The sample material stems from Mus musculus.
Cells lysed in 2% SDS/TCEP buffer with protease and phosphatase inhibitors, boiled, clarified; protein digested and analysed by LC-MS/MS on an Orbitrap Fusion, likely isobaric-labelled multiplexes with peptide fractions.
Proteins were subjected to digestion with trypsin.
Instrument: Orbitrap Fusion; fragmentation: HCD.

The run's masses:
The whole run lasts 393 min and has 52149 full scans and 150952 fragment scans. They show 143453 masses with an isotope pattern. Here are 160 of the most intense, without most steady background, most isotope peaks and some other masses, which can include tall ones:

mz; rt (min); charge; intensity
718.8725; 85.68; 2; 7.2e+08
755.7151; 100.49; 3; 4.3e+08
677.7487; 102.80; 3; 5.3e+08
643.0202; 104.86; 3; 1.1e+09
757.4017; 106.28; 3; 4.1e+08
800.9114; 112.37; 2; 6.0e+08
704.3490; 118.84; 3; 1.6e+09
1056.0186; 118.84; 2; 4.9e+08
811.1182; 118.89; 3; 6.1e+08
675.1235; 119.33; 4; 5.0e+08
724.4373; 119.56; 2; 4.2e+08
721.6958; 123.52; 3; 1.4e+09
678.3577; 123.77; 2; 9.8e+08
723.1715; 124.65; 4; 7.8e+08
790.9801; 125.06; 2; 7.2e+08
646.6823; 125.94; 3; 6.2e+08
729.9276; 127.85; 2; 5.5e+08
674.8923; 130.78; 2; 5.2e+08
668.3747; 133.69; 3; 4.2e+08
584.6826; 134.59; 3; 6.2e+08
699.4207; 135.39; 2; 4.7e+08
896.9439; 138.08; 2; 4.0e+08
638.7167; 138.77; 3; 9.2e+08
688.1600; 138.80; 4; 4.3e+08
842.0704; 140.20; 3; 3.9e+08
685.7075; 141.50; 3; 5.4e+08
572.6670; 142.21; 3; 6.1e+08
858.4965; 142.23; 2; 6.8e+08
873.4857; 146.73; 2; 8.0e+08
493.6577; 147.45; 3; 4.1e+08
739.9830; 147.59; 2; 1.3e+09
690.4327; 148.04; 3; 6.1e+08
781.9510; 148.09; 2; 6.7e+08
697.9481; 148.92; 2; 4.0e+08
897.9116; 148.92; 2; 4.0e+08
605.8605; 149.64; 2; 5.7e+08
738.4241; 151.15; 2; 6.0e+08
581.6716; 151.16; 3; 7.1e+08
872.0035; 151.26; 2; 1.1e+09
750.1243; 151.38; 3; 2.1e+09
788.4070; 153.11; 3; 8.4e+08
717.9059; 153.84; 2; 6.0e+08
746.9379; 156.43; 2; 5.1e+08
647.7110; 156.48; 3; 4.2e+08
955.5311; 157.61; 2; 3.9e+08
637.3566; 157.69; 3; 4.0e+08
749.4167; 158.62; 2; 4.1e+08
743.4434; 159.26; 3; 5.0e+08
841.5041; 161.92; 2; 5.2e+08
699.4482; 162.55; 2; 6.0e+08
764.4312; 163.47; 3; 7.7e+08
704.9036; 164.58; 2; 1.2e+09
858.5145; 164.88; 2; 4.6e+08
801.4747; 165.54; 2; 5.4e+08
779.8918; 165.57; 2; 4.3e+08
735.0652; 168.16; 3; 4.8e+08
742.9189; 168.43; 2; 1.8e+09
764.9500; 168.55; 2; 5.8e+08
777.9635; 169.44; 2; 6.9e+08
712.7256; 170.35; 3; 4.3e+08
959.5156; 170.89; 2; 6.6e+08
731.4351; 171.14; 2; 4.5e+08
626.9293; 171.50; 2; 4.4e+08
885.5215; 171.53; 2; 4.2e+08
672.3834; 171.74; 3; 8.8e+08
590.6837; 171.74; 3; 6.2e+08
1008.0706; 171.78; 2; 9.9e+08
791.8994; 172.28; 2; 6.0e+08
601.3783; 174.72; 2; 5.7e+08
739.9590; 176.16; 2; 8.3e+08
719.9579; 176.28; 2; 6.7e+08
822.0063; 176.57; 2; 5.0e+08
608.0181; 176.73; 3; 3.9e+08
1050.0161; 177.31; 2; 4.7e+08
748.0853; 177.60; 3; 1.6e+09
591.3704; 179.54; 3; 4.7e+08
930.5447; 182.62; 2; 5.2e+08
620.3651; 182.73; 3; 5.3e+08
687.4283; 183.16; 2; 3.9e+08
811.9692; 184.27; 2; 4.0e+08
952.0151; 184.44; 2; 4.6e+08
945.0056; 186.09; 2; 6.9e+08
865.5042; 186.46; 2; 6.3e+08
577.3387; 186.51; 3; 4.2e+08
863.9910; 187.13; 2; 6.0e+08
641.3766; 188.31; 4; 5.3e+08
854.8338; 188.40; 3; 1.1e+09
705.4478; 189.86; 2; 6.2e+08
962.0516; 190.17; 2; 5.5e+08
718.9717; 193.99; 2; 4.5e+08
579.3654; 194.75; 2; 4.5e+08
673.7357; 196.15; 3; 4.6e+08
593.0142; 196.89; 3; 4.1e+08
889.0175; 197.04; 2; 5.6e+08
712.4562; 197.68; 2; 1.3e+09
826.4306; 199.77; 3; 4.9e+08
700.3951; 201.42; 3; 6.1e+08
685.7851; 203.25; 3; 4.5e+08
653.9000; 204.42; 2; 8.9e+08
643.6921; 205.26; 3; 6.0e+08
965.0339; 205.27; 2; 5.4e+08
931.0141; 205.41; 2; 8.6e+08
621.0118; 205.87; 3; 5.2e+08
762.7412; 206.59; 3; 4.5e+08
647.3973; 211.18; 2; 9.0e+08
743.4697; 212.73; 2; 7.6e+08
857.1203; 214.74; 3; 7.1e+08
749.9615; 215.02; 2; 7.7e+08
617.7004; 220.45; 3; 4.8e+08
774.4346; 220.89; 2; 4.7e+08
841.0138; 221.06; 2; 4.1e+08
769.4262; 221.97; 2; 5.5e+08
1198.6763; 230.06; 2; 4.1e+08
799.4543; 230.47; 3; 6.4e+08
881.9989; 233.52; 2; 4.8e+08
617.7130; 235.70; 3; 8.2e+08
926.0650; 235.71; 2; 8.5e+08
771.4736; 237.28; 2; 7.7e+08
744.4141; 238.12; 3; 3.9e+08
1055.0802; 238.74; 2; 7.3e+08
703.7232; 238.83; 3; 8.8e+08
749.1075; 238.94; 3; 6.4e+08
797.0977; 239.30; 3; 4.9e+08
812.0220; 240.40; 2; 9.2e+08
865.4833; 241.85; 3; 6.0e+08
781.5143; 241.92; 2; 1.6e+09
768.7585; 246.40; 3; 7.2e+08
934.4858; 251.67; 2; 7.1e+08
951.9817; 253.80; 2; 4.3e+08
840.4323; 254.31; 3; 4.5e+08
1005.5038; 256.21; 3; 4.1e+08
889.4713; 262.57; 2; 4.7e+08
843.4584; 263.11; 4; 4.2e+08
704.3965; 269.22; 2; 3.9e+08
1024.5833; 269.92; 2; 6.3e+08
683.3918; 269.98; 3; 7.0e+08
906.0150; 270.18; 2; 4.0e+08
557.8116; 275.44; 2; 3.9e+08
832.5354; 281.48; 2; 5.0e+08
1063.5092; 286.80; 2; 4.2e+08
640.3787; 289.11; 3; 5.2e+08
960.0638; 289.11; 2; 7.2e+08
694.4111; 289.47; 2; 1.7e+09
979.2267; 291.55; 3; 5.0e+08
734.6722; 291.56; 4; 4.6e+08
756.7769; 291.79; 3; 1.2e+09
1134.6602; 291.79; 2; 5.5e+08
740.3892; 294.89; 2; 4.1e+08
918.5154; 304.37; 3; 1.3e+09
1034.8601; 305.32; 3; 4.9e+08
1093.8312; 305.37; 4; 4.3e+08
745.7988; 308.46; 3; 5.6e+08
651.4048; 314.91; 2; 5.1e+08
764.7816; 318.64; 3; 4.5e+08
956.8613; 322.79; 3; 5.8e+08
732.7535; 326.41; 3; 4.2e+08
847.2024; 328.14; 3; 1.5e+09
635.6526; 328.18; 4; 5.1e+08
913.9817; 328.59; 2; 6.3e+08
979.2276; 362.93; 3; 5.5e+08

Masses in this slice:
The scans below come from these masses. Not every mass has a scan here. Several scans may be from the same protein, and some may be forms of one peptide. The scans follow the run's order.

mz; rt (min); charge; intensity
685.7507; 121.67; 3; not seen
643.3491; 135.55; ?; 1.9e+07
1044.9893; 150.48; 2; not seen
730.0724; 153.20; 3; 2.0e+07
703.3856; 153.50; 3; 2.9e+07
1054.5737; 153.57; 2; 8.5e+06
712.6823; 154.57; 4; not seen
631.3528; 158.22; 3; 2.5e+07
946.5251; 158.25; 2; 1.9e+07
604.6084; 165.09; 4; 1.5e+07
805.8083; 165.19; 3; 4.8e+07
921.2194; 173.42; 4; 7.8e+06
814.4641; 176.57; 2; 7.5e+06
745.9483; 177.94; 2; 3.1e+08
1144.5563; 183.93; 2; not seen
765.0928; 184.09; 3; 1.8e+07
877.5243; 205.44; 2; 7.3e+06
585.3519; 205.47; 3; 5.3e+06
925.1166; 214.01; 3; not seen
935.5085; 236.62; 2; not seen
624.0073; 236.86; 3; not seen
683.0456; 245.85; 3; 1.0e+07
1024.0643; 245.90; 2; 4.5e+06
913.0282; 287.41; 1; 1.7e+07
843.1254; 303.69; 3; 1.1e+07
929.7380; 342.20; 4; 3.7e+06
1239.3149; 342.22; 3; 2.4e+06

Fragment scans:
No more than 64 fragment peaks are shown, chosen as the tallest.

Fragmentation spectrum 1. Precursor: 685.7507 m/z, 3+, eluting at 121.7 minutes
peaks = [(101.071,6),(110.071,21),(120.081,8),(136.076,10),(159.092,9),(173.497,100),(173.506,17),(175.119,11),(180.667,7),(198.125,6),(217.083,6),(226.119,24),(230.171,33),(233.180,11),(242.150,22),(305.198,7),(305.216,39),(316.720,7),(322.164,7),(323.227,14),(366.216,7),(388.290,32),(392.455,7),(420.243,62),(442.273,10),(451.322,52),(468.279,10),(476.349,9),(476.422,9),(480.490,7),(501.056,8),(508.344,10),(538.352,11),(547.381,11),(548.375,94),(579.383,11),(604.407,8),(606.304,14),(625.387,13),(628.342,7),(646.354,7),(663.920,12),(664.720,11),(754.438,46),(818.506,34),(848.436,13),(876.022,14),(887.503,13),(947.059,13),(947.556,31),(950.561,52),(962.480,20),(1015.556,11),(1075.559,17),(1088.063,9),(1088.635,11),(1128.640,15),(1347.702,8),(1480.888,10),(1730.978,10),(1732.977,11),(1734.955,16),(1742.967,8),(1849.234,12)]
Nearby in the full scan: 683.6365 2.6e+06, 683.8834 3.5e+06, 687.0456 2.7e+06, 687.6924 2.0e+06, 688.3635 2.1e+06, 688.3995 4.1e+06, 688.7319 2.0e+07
Top hit: [TMTpro]-N[Deamidated]GELENIK[TMTpro]PK[TMTpro] [99%]
Peak labels:
mz,ion
305.22,cleaved tag
420.24,b1
451.32,y1
547.38,y4 2+
548.38,y2
604.41,y5 2+
606.30,b3
754.44,b8 2+
818.51,y9 2+
848.44,b5
962.48,b6
1075.56,b7

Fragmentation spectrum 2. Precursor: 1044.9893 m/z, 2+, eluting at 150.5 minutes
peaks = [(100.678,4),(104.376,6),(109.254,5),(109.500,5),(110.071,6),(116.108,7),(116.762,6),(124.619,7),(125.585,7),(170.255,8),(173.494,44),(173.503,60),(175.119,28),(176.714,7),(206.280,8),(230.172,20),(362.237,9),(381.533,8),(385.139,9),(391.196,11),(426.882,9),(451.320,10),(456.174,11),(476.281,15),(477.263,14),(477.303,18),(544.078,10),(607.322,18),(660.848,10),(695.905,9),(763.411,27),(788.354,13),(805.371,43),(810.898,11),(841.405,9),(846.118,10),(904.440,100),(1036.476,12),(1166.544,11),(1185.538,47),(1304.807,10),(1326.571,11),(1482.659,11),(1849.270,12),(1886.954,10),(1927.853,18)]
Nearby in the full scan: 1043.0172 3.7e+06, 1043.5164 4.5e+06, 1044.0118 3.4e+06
Top hit: [TMTpro]-GNMGVC[Carbamidomethyl]FDVPTSESER [99%]
Peak labels:
mz,ion
175.12,y1
362.24,b1
391.20,y3
476.28,b2
607.32,b3
763.41,b5
805.37,y7
904.44,y8
1036.48,parent-NH3 2+
1166.54,y10
1185.54,b8
1326.57,y11
1482.66,y13

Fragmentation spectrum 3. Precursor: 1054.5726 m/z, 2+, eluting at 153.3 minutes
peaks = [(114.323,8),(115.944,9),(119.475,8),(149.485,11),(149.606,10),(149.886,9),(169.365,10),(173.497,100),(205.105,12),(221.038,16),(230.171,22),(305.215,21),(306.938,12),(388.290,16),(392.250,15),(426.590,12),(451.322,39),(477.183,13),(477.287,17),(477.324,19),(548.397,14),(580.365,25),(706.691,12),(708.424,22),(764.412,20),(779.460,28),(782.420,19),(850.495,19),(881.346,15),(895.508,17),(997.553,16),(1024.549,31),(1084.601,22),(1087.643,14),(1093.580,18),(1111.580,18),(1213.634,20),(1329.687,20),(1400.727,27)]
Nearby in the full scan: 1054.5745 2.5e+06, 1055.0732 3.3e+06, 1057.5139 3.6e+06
Top hit: [TMTpro]-STTSTIESFAAQEK[TMTpro] [99%]
Peak labels:
mz,ion
305.22,cleaved tag
392.25,b1
451.32,y1
580.37,y2
708.42,y3
764.41,b5-H2O
779.46,y4
782.42,b5
850.50,y5
895.51,b6
997.55,y6
1024.55,b7
1084.60,y7
1093.58,b8-H2O
1111.58,b8
1213.63,y8
1329.69,b10
1400.73,b11

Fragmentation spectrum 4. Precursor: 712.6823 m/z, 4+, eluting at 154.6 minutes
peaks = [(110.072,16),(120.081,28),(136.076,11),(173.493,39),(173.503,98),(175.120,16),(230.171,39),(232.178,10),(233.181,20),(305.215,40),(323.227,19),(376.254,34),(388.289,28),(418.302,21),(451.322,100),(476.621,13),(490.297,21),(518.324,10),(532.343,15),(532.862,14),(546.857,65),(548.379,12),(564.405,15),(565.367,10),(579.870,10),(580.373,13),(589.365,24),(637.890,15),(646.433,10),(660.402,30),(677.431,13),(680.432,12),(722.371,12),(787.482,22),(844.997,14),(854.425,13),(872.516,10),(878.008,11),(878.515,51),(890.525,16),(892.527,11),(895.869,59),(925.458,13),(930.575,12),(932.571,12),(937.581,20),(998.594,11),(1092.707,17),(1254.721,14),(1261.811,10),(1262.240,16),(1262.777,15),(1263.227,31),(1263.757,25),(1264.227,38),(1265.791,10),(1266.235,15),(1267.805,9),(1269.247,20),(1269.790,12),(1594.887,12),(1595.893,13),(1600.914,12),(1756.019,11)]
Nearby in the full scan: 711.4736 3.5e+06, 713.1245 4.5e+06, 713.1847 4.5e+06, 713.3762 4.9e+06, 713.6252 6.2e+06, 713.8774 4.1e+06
Top hit: [TMTpro]-ANVAK[TMTpro]PGLVDDFEK[TMTpro]K[TMTpro] [99%]
Peak labels:
mz,ion
120.08,F immonium
305.22,cleaved tag
376.25,b1
451.32,y1
490.30,b2
546.86,b5 2+
580.37,y4 2+
589.37,b3
637.89,y5 2+
660.40,b4
680.43,b8 2+
787.48,b10 2+
845.00,b11 2+
878.52,y10 2+
1092.71,b5
1756.02,y10

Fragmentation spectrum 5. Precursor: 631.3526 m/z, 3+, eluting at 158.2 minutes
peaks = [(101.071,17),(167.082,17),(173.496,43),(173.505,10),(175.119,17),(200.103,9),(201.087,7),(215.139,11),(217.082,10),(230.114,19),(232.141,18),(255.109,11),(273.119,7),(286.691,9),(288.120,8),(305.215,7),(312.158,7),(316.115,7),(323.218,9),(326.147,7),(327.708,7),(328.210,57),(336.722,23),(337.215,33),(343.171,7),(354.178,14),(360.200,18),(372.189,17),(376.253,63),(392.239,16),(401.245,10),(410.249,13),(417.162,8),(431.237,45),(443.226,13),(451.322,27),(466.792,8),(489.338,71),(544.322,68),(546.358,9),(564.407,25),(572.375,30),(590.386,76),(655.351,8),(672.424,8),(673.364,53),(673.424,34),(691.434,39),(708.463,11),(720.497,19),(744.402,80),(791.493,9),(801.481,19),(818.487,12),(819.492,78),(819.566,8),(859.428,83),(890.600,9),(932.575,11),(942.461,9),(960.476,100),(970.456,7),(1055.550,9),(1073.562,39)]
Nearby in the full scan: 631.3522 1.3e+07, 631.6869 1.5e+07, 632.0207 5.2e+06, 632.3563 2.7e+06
Top hit: [TMTpro]-ALTTQLTDAELAQGR [99%]
Peak labels:
mz,ion
101.07,Q immonium
175.12,y1
200.10,internal-AQ
201.09,internal-AE
215.14,internal-LT
217.08,internal-TD
230.11,internal-TQ
232.14,y2
288.12,internal-TDA
305.22,cleaved tag
316.12,internal-DAE
343.17,y3-NH3
360.20,y3
376.25,b1
417.16,internal-TDAE
431.24,y4
489.34,b2
544.32,y5
572.38,b3-H2O
590.39,b3
655.35,y6-H2O
673.36,y6
673.42,b4-H2O
691.43,b4
744.40,y7
791.49,a5
801.48,b5-H2O
819.49,b5
859.43,y8
932.58,b6
942.46,y9-H2O
960.48,y9
1055.55,y10-H2O
1073.56,y10

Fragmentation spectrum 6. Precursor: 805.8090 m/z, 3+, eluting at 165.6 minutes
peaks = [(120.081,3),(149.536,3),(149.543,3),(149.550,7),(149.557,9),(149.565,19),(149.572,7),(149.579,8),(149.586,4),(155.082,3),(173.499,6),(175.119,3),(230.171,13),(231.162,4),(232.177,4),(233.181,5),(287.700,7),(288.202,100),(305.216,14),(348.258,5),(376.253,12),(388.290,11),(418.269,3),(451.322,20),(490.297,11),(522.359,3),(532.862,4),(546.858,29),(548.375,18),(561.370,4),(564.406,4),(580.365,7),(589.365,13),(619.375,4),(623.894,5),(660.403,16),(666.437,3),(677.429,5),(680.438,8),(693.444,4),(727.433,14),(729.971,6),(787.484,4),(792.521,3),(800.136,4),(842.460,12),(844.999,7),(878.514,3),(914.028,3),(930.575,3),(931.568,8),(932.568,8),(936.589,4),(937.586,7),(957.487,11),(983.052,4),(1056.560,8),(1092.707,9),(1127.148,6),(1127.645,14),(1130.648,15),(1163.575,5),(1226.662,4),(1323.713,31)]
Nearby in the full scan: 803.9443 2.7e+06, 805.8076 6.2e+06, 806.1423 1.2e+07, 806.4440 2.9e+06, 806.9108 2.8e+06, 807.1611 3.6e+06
Relative to scan 4, this peptide measures about 432.29 Da lighter. Recurring here: scan 4's b3, b4, b5, b5 2+, b8 2+, b10 2+, b11 2+ and y1. Moved by the same mass: that scan's y10 to 1323.71 (y9 here).
Top hit: [TMTpro]-ANVAK[TMTpro]PGLVDDFEK[TMTpro] [99%]
Peak labels:
mz,ion
120.08,F immonium
155.08,internal-PG
305.22,cleaved tag
348.26,a1
376.25,b1
451.32,y1
490.30,b2
546.86,b5 2+
561.37,a3
580.37,y2
589.37,b3
623.89,b7 2+
660.40,b4
680.44,b8 2+
727.43,y3
729.97,b9 2+
787.48,b10 2+
800.14,parent-NH3 3+
842.46,y4
845.00,b11 2+
878.51,y10 2+
914.03,y11 2+
957.49,y5
983.05,b13 2+
1056.56,y6
1092.71,b5
1226.66,y8
1323.71,y9

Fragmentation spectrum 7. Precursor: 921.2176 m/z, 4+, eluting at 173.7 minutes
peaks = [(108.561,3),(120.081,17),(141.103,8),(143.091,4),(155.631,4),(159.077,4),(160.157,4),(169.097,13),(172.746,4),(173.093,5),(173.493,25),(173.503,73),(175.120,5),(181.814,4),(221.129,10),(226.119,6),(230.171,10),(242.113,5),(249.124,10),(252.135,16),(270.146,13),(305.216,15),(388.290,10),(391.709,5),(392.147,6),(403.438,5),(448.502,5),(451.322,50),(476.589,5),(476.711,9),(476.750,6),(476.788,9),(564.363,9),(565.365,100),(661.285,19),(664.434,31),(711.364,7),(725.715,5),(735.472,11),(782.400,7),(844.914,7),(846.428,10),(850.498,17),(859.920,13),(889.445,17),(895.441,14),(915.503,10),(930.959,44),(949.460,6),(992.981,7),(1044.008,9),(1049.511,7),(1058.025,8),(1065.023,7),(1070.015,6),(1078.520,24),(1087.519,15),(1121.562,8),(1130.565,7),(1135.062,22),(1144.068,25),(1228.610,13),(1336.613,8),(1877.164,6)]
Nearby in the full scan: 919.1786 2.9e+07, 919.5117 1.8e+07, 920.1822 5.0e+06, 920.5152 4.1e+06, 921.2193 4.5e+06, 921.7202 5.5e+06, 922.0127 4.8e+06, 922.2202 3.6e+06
Top hit: [TMTpro]-TASIDSNQEPYAHAAPESIPATFEDAVNK[TMTpro] [90%]
Peak labels:
mz,ion
120.08,F immonium
141.10,internal-AP-CO
159.08,internal-AS
169.10,internal-AP
173.09,internal-AT
221.13,internal-TF-CO
249.12,internal-TF
252.14,internal-PAT-H2O
270.15,internal-PAT
305.22,cleaved tag
392.15,internal-FED
451.32,y1
565.37,y2
661.29,internal-PATFED
664.43,y3
735.47,y4
850.50,y5
859.92,b13 2+
895.44,b14 2+
930.96,b15 2+
1044.01,b17 2+
1078.52,b18-H2O 2+
1087.52,b18 2+
1135.06,b19-H2O 2+
1144.07,b19 2+

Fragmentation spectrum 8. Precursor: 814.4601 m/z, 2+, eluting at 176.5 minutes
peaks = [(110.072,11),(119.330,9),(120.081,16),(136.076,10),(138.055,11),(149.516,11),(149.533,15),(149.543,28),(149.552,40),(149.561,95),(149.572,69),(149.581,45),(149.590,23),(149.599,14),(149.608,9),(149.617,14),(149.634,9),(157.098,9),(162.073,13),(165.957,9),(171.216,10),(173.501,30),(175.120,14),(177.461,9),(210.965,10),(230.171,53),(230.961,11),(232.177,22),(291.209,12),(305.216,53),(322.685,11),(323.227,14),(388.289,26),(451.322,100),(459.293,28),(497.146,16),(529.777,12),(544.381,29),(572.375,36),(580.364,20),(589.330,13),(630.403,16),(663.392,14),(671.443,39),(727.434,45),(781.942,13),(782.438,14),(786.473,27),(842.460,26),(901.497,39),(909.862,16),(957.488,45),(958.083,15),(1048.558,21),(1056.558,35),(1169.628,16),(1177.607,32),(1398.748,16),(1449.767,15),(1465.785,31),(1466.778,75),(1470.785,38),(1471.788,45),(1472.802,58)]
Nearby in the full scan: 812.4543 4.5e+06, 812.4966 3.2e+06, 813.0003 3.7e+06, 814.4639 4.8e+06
Compared with scan 6, the neutral mass is about 787.50 Da lighter. Shared peaks include that scan's y1, y2, y3, y4, y5 and y6.
Top hit: [TMTpro]-PGLVDDFEK[TMTpro] [99%]
Peak labels:
mz,ion
120.08,F immonium
305.22,cleaved tag
451.32,y1
459.29,b2
544.38,a3
572.38,b3
580.36,y2
671.44,b4
727.43,y3
786.47,b5
842.46,y4
901.50,b6
957.49,y5
1048.56,b7
1056.56,y6
1177.61,b8

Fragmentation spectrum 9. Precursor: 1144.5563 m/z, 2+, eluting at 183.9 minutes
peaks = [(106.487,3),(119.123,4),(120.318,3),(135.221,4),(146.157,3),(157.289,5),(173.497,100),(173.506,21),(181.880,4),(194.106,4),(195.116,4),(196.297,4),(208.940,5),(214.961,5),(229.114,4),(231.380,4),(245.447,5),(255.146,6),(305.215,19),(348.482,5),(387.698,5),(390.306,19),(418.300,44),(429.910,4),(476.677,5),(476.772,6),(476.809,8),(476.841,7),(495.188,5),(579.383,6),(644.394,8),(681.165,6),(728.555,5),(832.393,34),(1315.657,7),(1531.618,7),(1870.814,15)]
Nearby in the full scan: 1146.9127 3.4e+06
Top hit: [TMTpro]-LPEIEEYYDGNTSSNPR [90%]
Peak labels:
mz,ion
255.15,y2-NH3
305.22,cleaved tag
390.31,a1
418.30,b1
644.39,b3
832.39,y8
1531.62,y13
1870.81,y16

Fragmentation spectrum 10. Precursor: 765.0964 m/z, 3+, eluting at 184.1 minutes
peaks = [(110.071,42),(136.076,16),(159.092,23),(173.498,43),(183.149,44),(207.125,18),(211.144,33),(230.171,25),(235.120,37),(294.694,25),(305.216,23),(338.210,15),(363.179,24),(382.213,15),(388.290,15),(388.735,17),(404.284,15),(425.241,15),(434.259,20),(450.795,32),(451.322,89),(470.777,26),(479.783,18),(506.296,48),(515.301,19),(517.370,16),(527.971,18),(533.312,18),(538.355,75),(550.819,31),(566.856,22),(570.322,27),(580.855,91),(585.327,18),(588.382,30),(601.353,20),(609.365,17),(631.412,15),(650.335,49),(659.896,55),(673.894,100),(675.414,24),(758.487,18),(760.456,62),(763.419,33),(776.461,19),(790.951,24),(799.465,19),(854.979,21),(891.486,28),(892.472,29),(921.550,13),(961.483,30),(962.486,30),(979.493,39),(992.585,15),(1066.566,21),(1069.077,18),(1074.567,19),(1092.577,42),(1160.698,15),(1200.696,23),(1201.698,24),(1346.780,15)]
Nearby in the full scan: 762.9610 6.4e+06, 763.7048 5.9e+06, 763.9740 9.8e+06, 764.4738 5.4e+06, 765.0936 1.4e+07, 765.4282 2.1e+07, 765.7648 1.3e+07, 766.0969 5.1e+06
Top hit: [TMTpro]-K[TMTpro]YPYWPHQPIENL [60%]
Peak labels:
mz,ion
110.07,H immonium
136.08,Y immonium
159.09,W immonium
305.22,cleaved tag
363.18,internal-PHQ
450.80,b2 2+
580.86,b4 2+
585.33,y5
673.89,b5 2+
790.95,b7 2+
854.98,b8 2+
1160.70,b4
1346.78,b5

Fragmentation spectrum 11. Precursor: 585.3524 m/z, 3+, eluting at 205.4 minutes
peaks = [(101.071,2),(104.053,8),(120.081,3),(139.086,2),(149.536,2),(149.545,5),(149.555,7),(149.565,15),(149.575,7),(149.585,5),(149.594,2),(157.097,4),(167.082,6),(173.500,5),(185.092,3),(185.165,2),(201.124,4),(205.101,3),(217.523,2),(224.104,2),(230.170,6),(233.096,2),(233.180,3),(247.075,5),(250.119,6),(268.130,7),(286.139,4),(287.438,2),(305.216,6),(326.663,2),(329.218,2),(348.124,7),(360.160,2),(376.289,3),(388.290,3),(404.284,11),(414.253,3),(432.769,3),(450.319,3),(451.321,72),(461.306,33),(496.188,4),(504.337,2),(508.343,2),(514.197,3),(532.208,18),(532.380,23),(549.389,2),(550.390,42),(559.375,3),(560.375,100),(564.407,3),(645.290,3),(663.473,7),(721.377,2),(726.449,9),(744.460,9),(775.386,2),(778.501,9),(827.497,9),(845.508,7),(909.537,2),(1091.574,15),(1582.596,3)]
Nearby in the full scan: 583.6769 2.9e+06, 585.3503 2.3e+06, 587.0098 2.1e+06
Top hit: [TMTpro]-VGVPSTMDLVK[TMTpro] [99%]
Peak labels:
mz,ion
104.05,M immonium
157.10,internal-GV
167.08,internal-PS-H2O
185.09,internal-PS
205.10,internal-TM-CO
233.10,internal-TM
247.08,internal-MD
268.13,internal-PST-H2O
286.14,internal-PST
305.22,cleaved tag
348.12,internal-TMD
360.16,internal-MDL
376.29,a1
404.28,b1
451.32,y1
461.31,b2
532.21,internal-PSTMD
532.38,a3
550.39,y2
560.38,b3
645.29,internal-PSTMDL
663.47,y3
726.45,b5-H2O
744.46,b5
778.50,y4
827.50,b6-H2O
845.51,b6
909.54,y5
1091.57,b8

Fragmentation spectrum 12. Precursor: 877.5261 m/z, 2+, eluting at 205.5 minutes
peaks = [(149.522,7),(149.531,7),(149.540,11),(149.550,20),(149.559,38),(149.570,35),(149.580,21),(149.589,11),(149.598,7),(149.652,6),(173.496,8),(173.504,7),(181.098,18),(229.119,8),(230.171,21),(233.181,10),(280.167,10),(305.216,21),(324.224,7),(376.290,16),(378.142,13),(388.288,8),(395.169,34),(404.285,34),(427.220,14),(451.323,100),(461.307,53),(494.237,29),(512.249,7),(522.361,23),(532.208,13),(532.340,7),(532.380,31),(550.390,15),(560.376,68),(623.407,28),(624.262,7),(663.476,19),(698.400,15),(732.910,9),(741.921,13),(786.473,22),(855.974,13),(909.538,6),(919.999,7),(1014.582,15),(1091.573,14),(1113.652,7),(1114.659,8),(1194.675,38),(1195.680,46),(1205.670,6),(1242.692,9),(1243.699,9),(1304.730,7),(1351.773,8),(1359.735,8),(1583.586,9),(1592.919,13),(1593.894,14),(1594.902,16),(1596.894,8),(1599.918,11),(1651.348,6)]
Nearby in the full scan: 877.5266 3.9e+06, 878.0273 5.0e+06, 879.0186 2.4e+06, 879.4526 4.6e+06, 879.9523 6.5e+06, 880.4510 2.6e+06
Same neutral mass as scan 11, at another charge and at about the same time. The peaks in common include scan 11's b1, b2, b3, b8, y1, y2, y3 and y5.
Top hit: [TMTpro]-VGVPSTMDLVK[TMTpro] [99%]
Peak labels:
mz,ion
305.22,cleaved tag
376.29,a1
404.29,b1
451.32,y1
461.31,b2
532.21,internal-PSTMD
532.38,a3
550.39,y2
560.38,b3
663.48,y3
909.54,y5
1091.57,b8
1194.68,y8
1195.68,y8 M+1

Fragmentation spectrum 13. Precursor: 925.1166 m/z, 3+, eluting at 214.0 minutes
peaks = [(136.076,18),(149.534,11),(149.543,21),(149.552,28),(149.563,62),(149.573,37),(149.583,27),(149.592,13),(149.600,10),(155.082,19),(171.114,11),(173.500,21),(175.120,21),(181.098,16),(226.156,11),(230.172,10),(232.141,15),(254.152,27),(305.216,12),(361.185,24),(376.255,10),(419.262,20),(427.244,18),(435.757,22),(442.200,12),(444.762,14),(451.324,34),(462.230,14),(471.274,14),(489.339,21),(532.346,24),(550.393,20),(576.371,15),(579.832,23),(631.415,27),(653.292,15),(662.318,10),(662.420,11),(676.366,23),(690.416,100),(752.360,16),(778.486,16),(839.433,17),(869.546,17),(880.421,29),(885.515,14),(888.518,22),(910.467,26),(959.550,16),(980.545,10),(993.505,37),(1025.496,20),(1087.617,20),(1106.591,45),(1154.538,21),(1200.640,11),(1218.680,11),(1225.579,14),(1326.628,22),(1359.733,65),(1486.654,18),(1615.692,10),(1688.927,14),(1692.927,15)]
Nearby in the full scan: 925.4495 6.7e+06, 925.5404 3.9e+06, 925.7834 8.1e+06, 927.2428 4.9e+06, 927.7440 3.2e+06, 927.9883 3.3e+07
Top hit: [TMTpro]-ALSNPTAQAEC[Carbamidomethyl]TAEDAYTLTEGR [99%]
Peak labels:
mz,ion
136.08,Y immonium
175.12,y1
181.10,y3 2+
232.14,y2
305.22,cleaved tag
361.19,y3
376.26,b1
462.23,y4
489.34,b2
576.37,b3
662.42,a4
676.37,y6
690.42,b4
839.43,y7
888.52,b6
910.47,y8
959.55,b7
1025.50,y9
1087.62,b8
1154.54,y10
1225.58,y11
1326.63,y12
1486.65,y13
1615.69,y14

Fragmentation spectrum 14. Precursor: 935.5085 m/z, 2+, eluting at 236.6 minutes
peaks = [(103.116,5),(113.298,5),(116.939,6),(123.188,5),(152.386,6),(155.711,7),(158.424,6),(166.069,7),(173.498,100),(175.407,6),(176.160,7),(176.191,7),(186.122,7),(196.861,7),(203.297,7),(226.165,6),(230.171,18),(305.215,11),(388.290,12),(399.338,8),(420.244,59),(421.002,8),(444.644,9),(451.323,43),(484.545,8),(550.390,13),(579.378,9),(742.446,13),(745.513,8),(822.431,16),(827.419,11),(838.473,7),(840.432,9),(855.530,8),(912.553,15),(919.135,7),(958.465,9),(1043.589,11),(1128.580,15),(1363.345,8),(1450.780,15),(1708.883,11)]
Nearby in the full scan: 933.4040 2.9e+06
Top hit: [TMTpro]-DPFYMGLYQK[TMTpro] [99%]
Peak labels:
mz,ion
305.22,cleaved tag
420.24,b1
451.32,y1
579.38,y2
742.45,y3
855.53,y4
912.55,y5
958.47,b5
1043.59,y6
1128.58,b7
1450.78,y9

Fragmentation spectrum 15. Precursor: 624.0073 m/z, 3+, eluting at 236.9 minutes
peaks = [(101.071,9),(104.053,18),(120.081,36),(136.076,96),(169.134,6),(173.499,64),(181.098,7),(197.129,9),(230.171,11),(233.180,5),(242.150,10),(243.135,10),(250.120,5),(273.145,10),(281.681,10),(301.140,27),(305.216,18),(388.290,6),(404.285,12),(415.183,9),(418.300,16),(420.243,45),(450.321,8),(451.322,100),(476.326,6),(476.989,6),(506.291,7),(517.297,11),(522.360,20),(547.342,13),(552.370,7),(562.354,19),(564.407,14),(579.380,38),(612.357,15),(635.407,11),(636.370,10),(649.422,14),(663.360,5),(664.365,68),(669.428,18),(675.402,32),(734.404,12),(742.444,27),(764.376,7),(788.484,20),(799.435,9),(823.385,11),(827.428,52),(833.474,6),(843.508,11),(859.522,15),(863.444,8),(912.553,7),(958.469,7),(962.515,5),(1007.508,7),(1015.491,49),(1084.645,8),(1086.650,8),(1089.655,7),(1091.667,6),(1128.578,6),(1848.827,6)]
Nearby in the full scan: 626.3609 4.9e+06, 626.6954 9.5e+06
Same neutral mass as scan 14, at another charge and at about the same time. The peaks in common include scan 14's b1, b5, b7, y1, y2, y3 and y5.
Top hit: [TMTpro]-DPFYMGLYQK[TMTpro] [99%]
Peak labels:
mz,ion
101.07,Q immonium
104.05,M immonium
120.08,F immonium
136.08,Y immonium
281.68,y2-NH3 2+
305.22,cleaved tag
420.24,b1
451.32,y1
517.30,b2
562.35,y2-NH3
579.38,y2
636.37,a3
664.37,b3
742.44,y3
799.44,a4
827.43,b4
912.55,y5
958.47,b5
1015.49,b6
1128.58,b7

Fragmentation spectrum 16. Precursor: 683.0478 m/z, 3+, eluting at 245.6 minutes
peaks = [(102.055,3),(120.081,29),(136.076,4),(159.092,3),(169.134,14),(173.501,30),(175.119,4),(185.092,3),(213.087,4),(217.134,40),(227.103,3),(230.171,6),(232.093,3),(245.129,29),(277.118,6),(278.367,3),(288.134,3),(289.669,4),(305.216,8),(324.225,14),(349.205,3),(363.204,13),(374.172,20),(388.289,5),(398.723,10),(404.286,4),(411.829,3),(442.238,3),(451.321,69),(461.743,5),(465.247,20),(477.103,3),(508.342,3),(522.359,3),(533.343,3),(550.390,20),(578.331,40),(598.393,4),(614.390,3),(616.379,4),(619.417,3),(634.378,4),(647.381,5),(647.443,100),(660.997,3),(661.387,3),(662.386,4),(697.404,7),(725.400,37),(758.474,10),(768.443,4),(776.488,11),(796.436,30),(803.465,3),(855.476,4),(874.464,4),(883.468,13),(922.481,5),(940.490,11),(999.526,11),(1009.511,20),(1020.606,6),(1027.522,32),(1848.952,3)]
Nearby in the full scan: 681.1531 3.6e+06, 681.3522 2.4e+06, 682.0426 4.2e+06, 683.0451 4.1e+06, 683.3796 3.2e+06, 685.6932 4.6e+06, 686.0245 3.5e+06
Top hit: [TMTpro]-C[Carbamidomethyl]LFASGSPFEPVK[TMTpro] [99%]
Peak labels:
mz,ion
102.06,E immonium
120.08,F immonium
185.09,internal-SP
217.13,internal-PF-CO
227.10,internal-EP
232.09,internal-SGS
245.13,internal-PF
277.12,internal-FE
305.22,cleaved tag
324.23,y3 2+
374.17,internal-PFE
451.32,y1
465.25,b1
550.39,y2
578.33,b2
647.44,y3
697.40,a3
725.40,b3
758.47,y4-H2O
768.44,a4
776.49,y4
796.44,b4
855.48,a5
883.47,b5
922.48,b6-H2O
940.49,b6
999.53,a7
1009.51,b7-H2O
1020.61,y6
1027.52,b7

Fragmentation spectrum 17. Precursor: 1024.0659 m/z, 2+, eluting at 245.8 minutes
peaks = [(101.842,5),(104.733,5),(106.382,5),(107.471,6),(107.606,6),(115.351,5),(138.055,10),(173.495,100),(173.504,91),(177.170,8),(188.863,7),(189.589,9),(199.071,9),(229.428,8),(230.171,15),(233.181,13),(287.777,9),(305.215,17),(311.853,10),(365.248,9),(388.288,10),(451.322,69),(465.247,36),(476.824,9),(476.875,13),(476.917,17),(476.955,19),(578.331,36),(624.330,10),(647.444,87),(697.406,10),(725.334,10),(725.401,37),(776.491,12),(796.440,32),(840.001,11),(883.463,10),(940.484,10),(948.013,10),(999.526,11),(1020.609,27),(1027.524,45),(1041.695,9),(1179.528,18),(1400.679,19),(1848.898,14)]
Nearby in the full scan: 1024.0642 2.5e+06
Same neutral mass as scan 16, in a different charge state and at about the same time. Shared peaks include that scan's b4, b5, b6, b7, y1, y3, y4 and y6.
Top hit: [TMTpro]-C[Carbamidomethyl]LFASGSPFEPVK[TMTpro] [99%]
Peak labels:
mz,ion
305.22,cleaved tag
451.32,y1
465.25,b1
578.33,b2
647.44,y3
697.41,a3
725.40,b3
776.49,y4
796.44,b4
883.46,b5
940.48,b6
999.53,a7
1020.61,y6
1027.52,b7
1400.68,b10

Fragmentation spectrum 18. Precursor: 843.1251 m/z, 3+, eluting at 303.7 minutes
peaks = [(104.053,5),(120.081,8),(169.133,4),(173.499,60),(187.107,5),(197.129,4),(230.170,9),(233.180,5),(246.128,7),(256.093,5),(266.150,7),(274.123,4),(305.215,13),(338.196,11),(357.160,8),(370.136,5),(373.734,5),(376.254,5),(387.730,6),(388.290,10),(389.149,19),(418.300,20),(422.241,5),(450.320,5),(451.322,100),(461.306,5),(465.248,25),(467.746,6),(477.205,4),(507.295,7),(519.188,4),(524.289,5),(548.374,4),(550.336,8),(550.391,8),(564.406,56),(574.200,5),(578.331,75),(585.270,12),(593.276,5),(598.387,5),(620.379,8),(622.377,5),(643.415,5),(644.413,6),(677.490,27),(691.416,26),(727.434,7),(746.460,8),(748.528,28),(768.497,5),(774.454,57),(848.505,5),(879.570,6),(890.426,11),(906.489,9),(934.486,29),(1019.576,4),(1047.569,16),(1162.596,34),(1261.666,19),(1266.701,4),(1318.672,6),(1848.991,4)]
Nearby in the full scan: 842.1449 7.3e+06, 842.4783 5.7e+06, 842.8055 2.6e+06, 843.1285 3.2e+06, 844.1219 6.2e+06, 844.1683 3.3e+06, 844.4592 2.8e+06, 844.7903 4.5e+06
Top hit: [TMTpro]-C[Carbamidomethyl]LPVC[Carbamidomethyl]IDVGTDNMALLK[TMTpro] [99%]
Peak labels:
mz,ion
104.05,M immonium
169.13,internal-PV-CO
197.13,internal-PV
246.13,internal-C[Carbamidomethyl]I-CO
274.12,internal-C[Carbamidomethyl]I
305.22,cleaved tag
357.16,internal-PVC[Carbamidomethyl]
389.15,internal-C[Carbamidomethyl]ID
451.32,y1
465.25,b1
550.34,a2
564.41,y2
578.33,b2
585.27,internal-PVC[Carbamidomethyl]ID
677.49,y3
746.46,a4
748.53,y4
774.45,b4
879.57,y5
906.49,a5
934.49,b5
1019.58,a6
1047.57,b6
1162.60,b7
1261.67,b8
1266.70,y9

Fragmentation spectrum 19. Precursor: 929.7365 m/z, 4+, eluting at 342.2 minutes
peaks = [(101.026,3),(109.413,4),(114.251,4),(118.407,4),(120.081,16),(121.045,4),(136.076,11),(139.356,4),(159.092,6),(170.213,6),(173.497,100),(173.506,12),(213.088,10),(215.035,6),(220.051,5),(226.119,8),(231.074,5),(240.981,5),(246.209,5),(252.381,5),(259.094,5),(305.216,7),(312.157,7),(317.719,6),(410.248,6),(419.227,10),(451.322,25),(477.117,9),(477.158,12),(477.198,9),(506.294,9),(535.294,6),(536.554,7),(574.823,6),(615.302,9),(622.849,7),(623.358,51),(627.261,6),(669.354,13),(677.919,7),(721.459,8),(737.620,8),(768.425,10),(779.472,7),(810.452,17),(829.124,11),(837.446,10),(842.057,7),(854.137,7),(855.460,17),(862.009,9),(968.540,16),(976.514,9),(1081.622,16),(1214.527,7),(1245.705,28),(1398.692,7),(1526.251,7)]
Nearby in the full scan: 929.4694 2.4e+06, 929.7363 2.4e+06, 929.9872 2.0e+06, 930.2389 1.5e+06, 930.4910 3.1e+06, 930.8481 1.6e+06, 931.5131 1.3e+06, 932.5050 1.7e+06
Top hit: [TMTpro]-SNYVSLLPDVYDWPESSLTPPQITEEK[TMTpro] [90%]
Peak labels:
mz,ion
136.08,Y immonium
159.09,W immonium
305.22,cleaved tag
312.16,internal-PDV
451.32,y1
506.29,b2
574.82,y7 2+
615.30,internal-PESSLT
623.36,y8 2+
669.35,b3
768.43,b4
810.45,y4
837.45,b5-H2O
855.46,b5
968.54,b6
1081.62,b7
1245.71,y8

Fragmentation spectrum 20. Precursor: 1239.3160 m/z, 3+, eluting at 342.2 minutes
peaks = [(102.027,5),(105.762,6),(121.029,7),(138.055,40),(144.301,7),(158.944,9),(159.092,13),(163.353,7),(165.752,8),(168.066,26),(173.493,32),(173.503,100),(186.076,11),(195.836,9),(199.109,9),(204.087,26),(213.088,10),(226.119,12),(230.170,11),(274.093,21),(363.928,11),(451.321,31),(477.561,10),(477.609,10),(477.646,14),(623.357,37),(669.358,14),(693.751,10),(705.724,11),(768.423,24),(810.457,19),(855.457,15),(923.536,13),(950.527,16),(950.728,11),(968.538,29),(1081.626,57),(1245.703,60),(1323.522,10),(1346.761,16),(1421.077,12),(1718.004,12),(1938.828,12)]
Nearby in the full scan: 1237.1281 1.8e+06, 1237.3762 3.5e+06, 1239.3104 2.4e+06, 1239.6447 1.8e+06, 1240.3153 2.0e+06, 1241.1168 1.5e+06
Same neutral mass as scan 19, in a different charge state and at about the same time. Recurring here: scan 19's b4, b5, b6, b7, y1, y4, y8 and y8 2+.
Top hit: [TMTpro]-SNYVSLLPDVYDWPESSLTPPQITEEK[TMTpro] [90%]
Peak labels:
mz,ion
159.09,W immonium
199.11,internal-TP
213.09,internal-PD
226.12,internal-PQ
451.32,y1
623.36,y8 2+
669.36,b3
768.42,b4
810.46,y4
855.46,b5
923.54,y5
950.53,b6-H2O
968.54,b6
1081.63,b7
1245.70,y8
1346.76,y9

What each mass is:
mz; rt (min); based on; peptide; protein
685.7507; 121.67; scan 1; [TMTpro]-N[Deamidated]GELENIK[TMTpro]PK[TMTpro]; Pafah1b2
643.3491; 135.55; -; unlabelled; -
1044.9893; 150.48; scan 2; [TMTpro]-GNMGVC[Carbamidomethyl]FDVPTSESER; Ddx50
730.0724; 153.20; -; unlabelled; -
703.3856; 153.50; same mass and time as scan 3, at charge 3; [TMTpro]-STTSTIESFAAQEK[TMTpro]; Luc7l3
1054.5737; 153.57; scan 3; [TMTpro]-STTSTIESFAAQEK[TMTpro]; Luc7l3
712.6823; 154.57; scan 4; [TMTpro]-ANVAK[TMTpro]PGLVDDFEK[TMTpro]K[TMTpro]; Atp5pd
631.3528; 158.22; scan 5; [TMTpro]-ALTTQLTDAELAQGR; Me2
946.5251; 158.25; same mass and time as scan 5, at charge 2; [TMTpro]-ALTTQLTDAELAQGR; Me2
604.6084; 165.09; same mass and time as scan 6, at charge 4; [TMTpro]-ANVAK[TMTpro]PGLVDDFEK[TMTpro]; Atp5pd
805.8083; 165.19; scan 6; [TMTpro]-ANVAK[TMTpro]PGLVDDFEK[TMTpro]; Atp5pd
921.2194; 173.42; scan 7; [TMTpro]-TASIDSNQEPYAHAAPESIPATFEDAVNK[TMTpro]; Me2
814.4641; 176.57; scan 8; [TMTpro]-PGLVDDFEK[TMTpro]; Atp5pd
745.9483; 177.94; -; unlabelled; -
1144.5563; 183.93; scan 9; [TMTpro]-LPEIEEYYDGNTSSNPR; Ddx50
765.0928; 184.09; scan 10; [TMTpro]-K[TMTpro]YPYWPHQPIENL (uncertain); Atp5pd, if the peptide is right
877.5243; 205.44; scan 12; [TMTpro]-VGVPSTMDLVK[TMTpro]; Ddx50
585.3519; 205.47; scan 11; [TMTpro]-VGVPSTMDLVK[TMTpro]; Ddx50
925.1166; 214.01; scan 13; [TMTpro]-ALSNPTAQAEC[Carbamidomethyl]TAEDAYTLTEGR; Me2
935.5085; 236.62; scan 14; [TMTpro]-DPFYMGLYQK[TMTpro]; Me2
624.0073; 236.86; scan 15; [TMTpro]-DPFYMGLYQK[TMTpro]; Me2
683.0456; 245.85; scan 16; [TMTpro]-C[Carbamidomethyl]LFASGSPFEPVK[TMTpro]; Me2
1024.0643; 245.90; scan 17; [TMTpro]-C[Carbamidomethyl]LFASGSPFEPVK[TMTpro]; Me2
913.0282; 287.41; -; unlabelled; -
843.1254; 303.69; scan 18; [TMTpro]-C[Carbamidomethyl]LPVC[Carbamidomethyl]IDVGTDNMALLK[TMTpro]; Me2
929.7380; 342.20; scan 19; [TMTpro]-SNYVSLLPDVYDWPESSLTPPQITEEK[TMTpro]; Me2
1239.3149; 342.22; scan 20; [TMTpro]-SNYVSLLPDVYDWPESSLTPPQITEEK[TMTpro]; Me2

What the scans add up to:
- Scans 2, 9, 11 and 12: 3 peptides of ATP-dependent RNA helicase DDX50 (Ddx50, Q99MJ9). These scans cover residues 511-521, 625-640 and 658-674 of its 734 residues.
- Scans 4, 6 and 8: 3 peptides of ATP synthase peripheral stalk subunit d, mitochondrial (Atp5pd, Q9DCX2). These scans cover residues 59-73 of its 161 residues. Scan 10 may belong here too.
- Scans 5, 7, 13, 14, 15, 16, 17, 18, 19 and 20: 7 peptides of NAD-dependent malic enzyme, mitochondrial (Me2, Q99KE1). These scans cover residues 198-224, 355-383, 418-453, 497-511 and 560-586 of its 589 residues.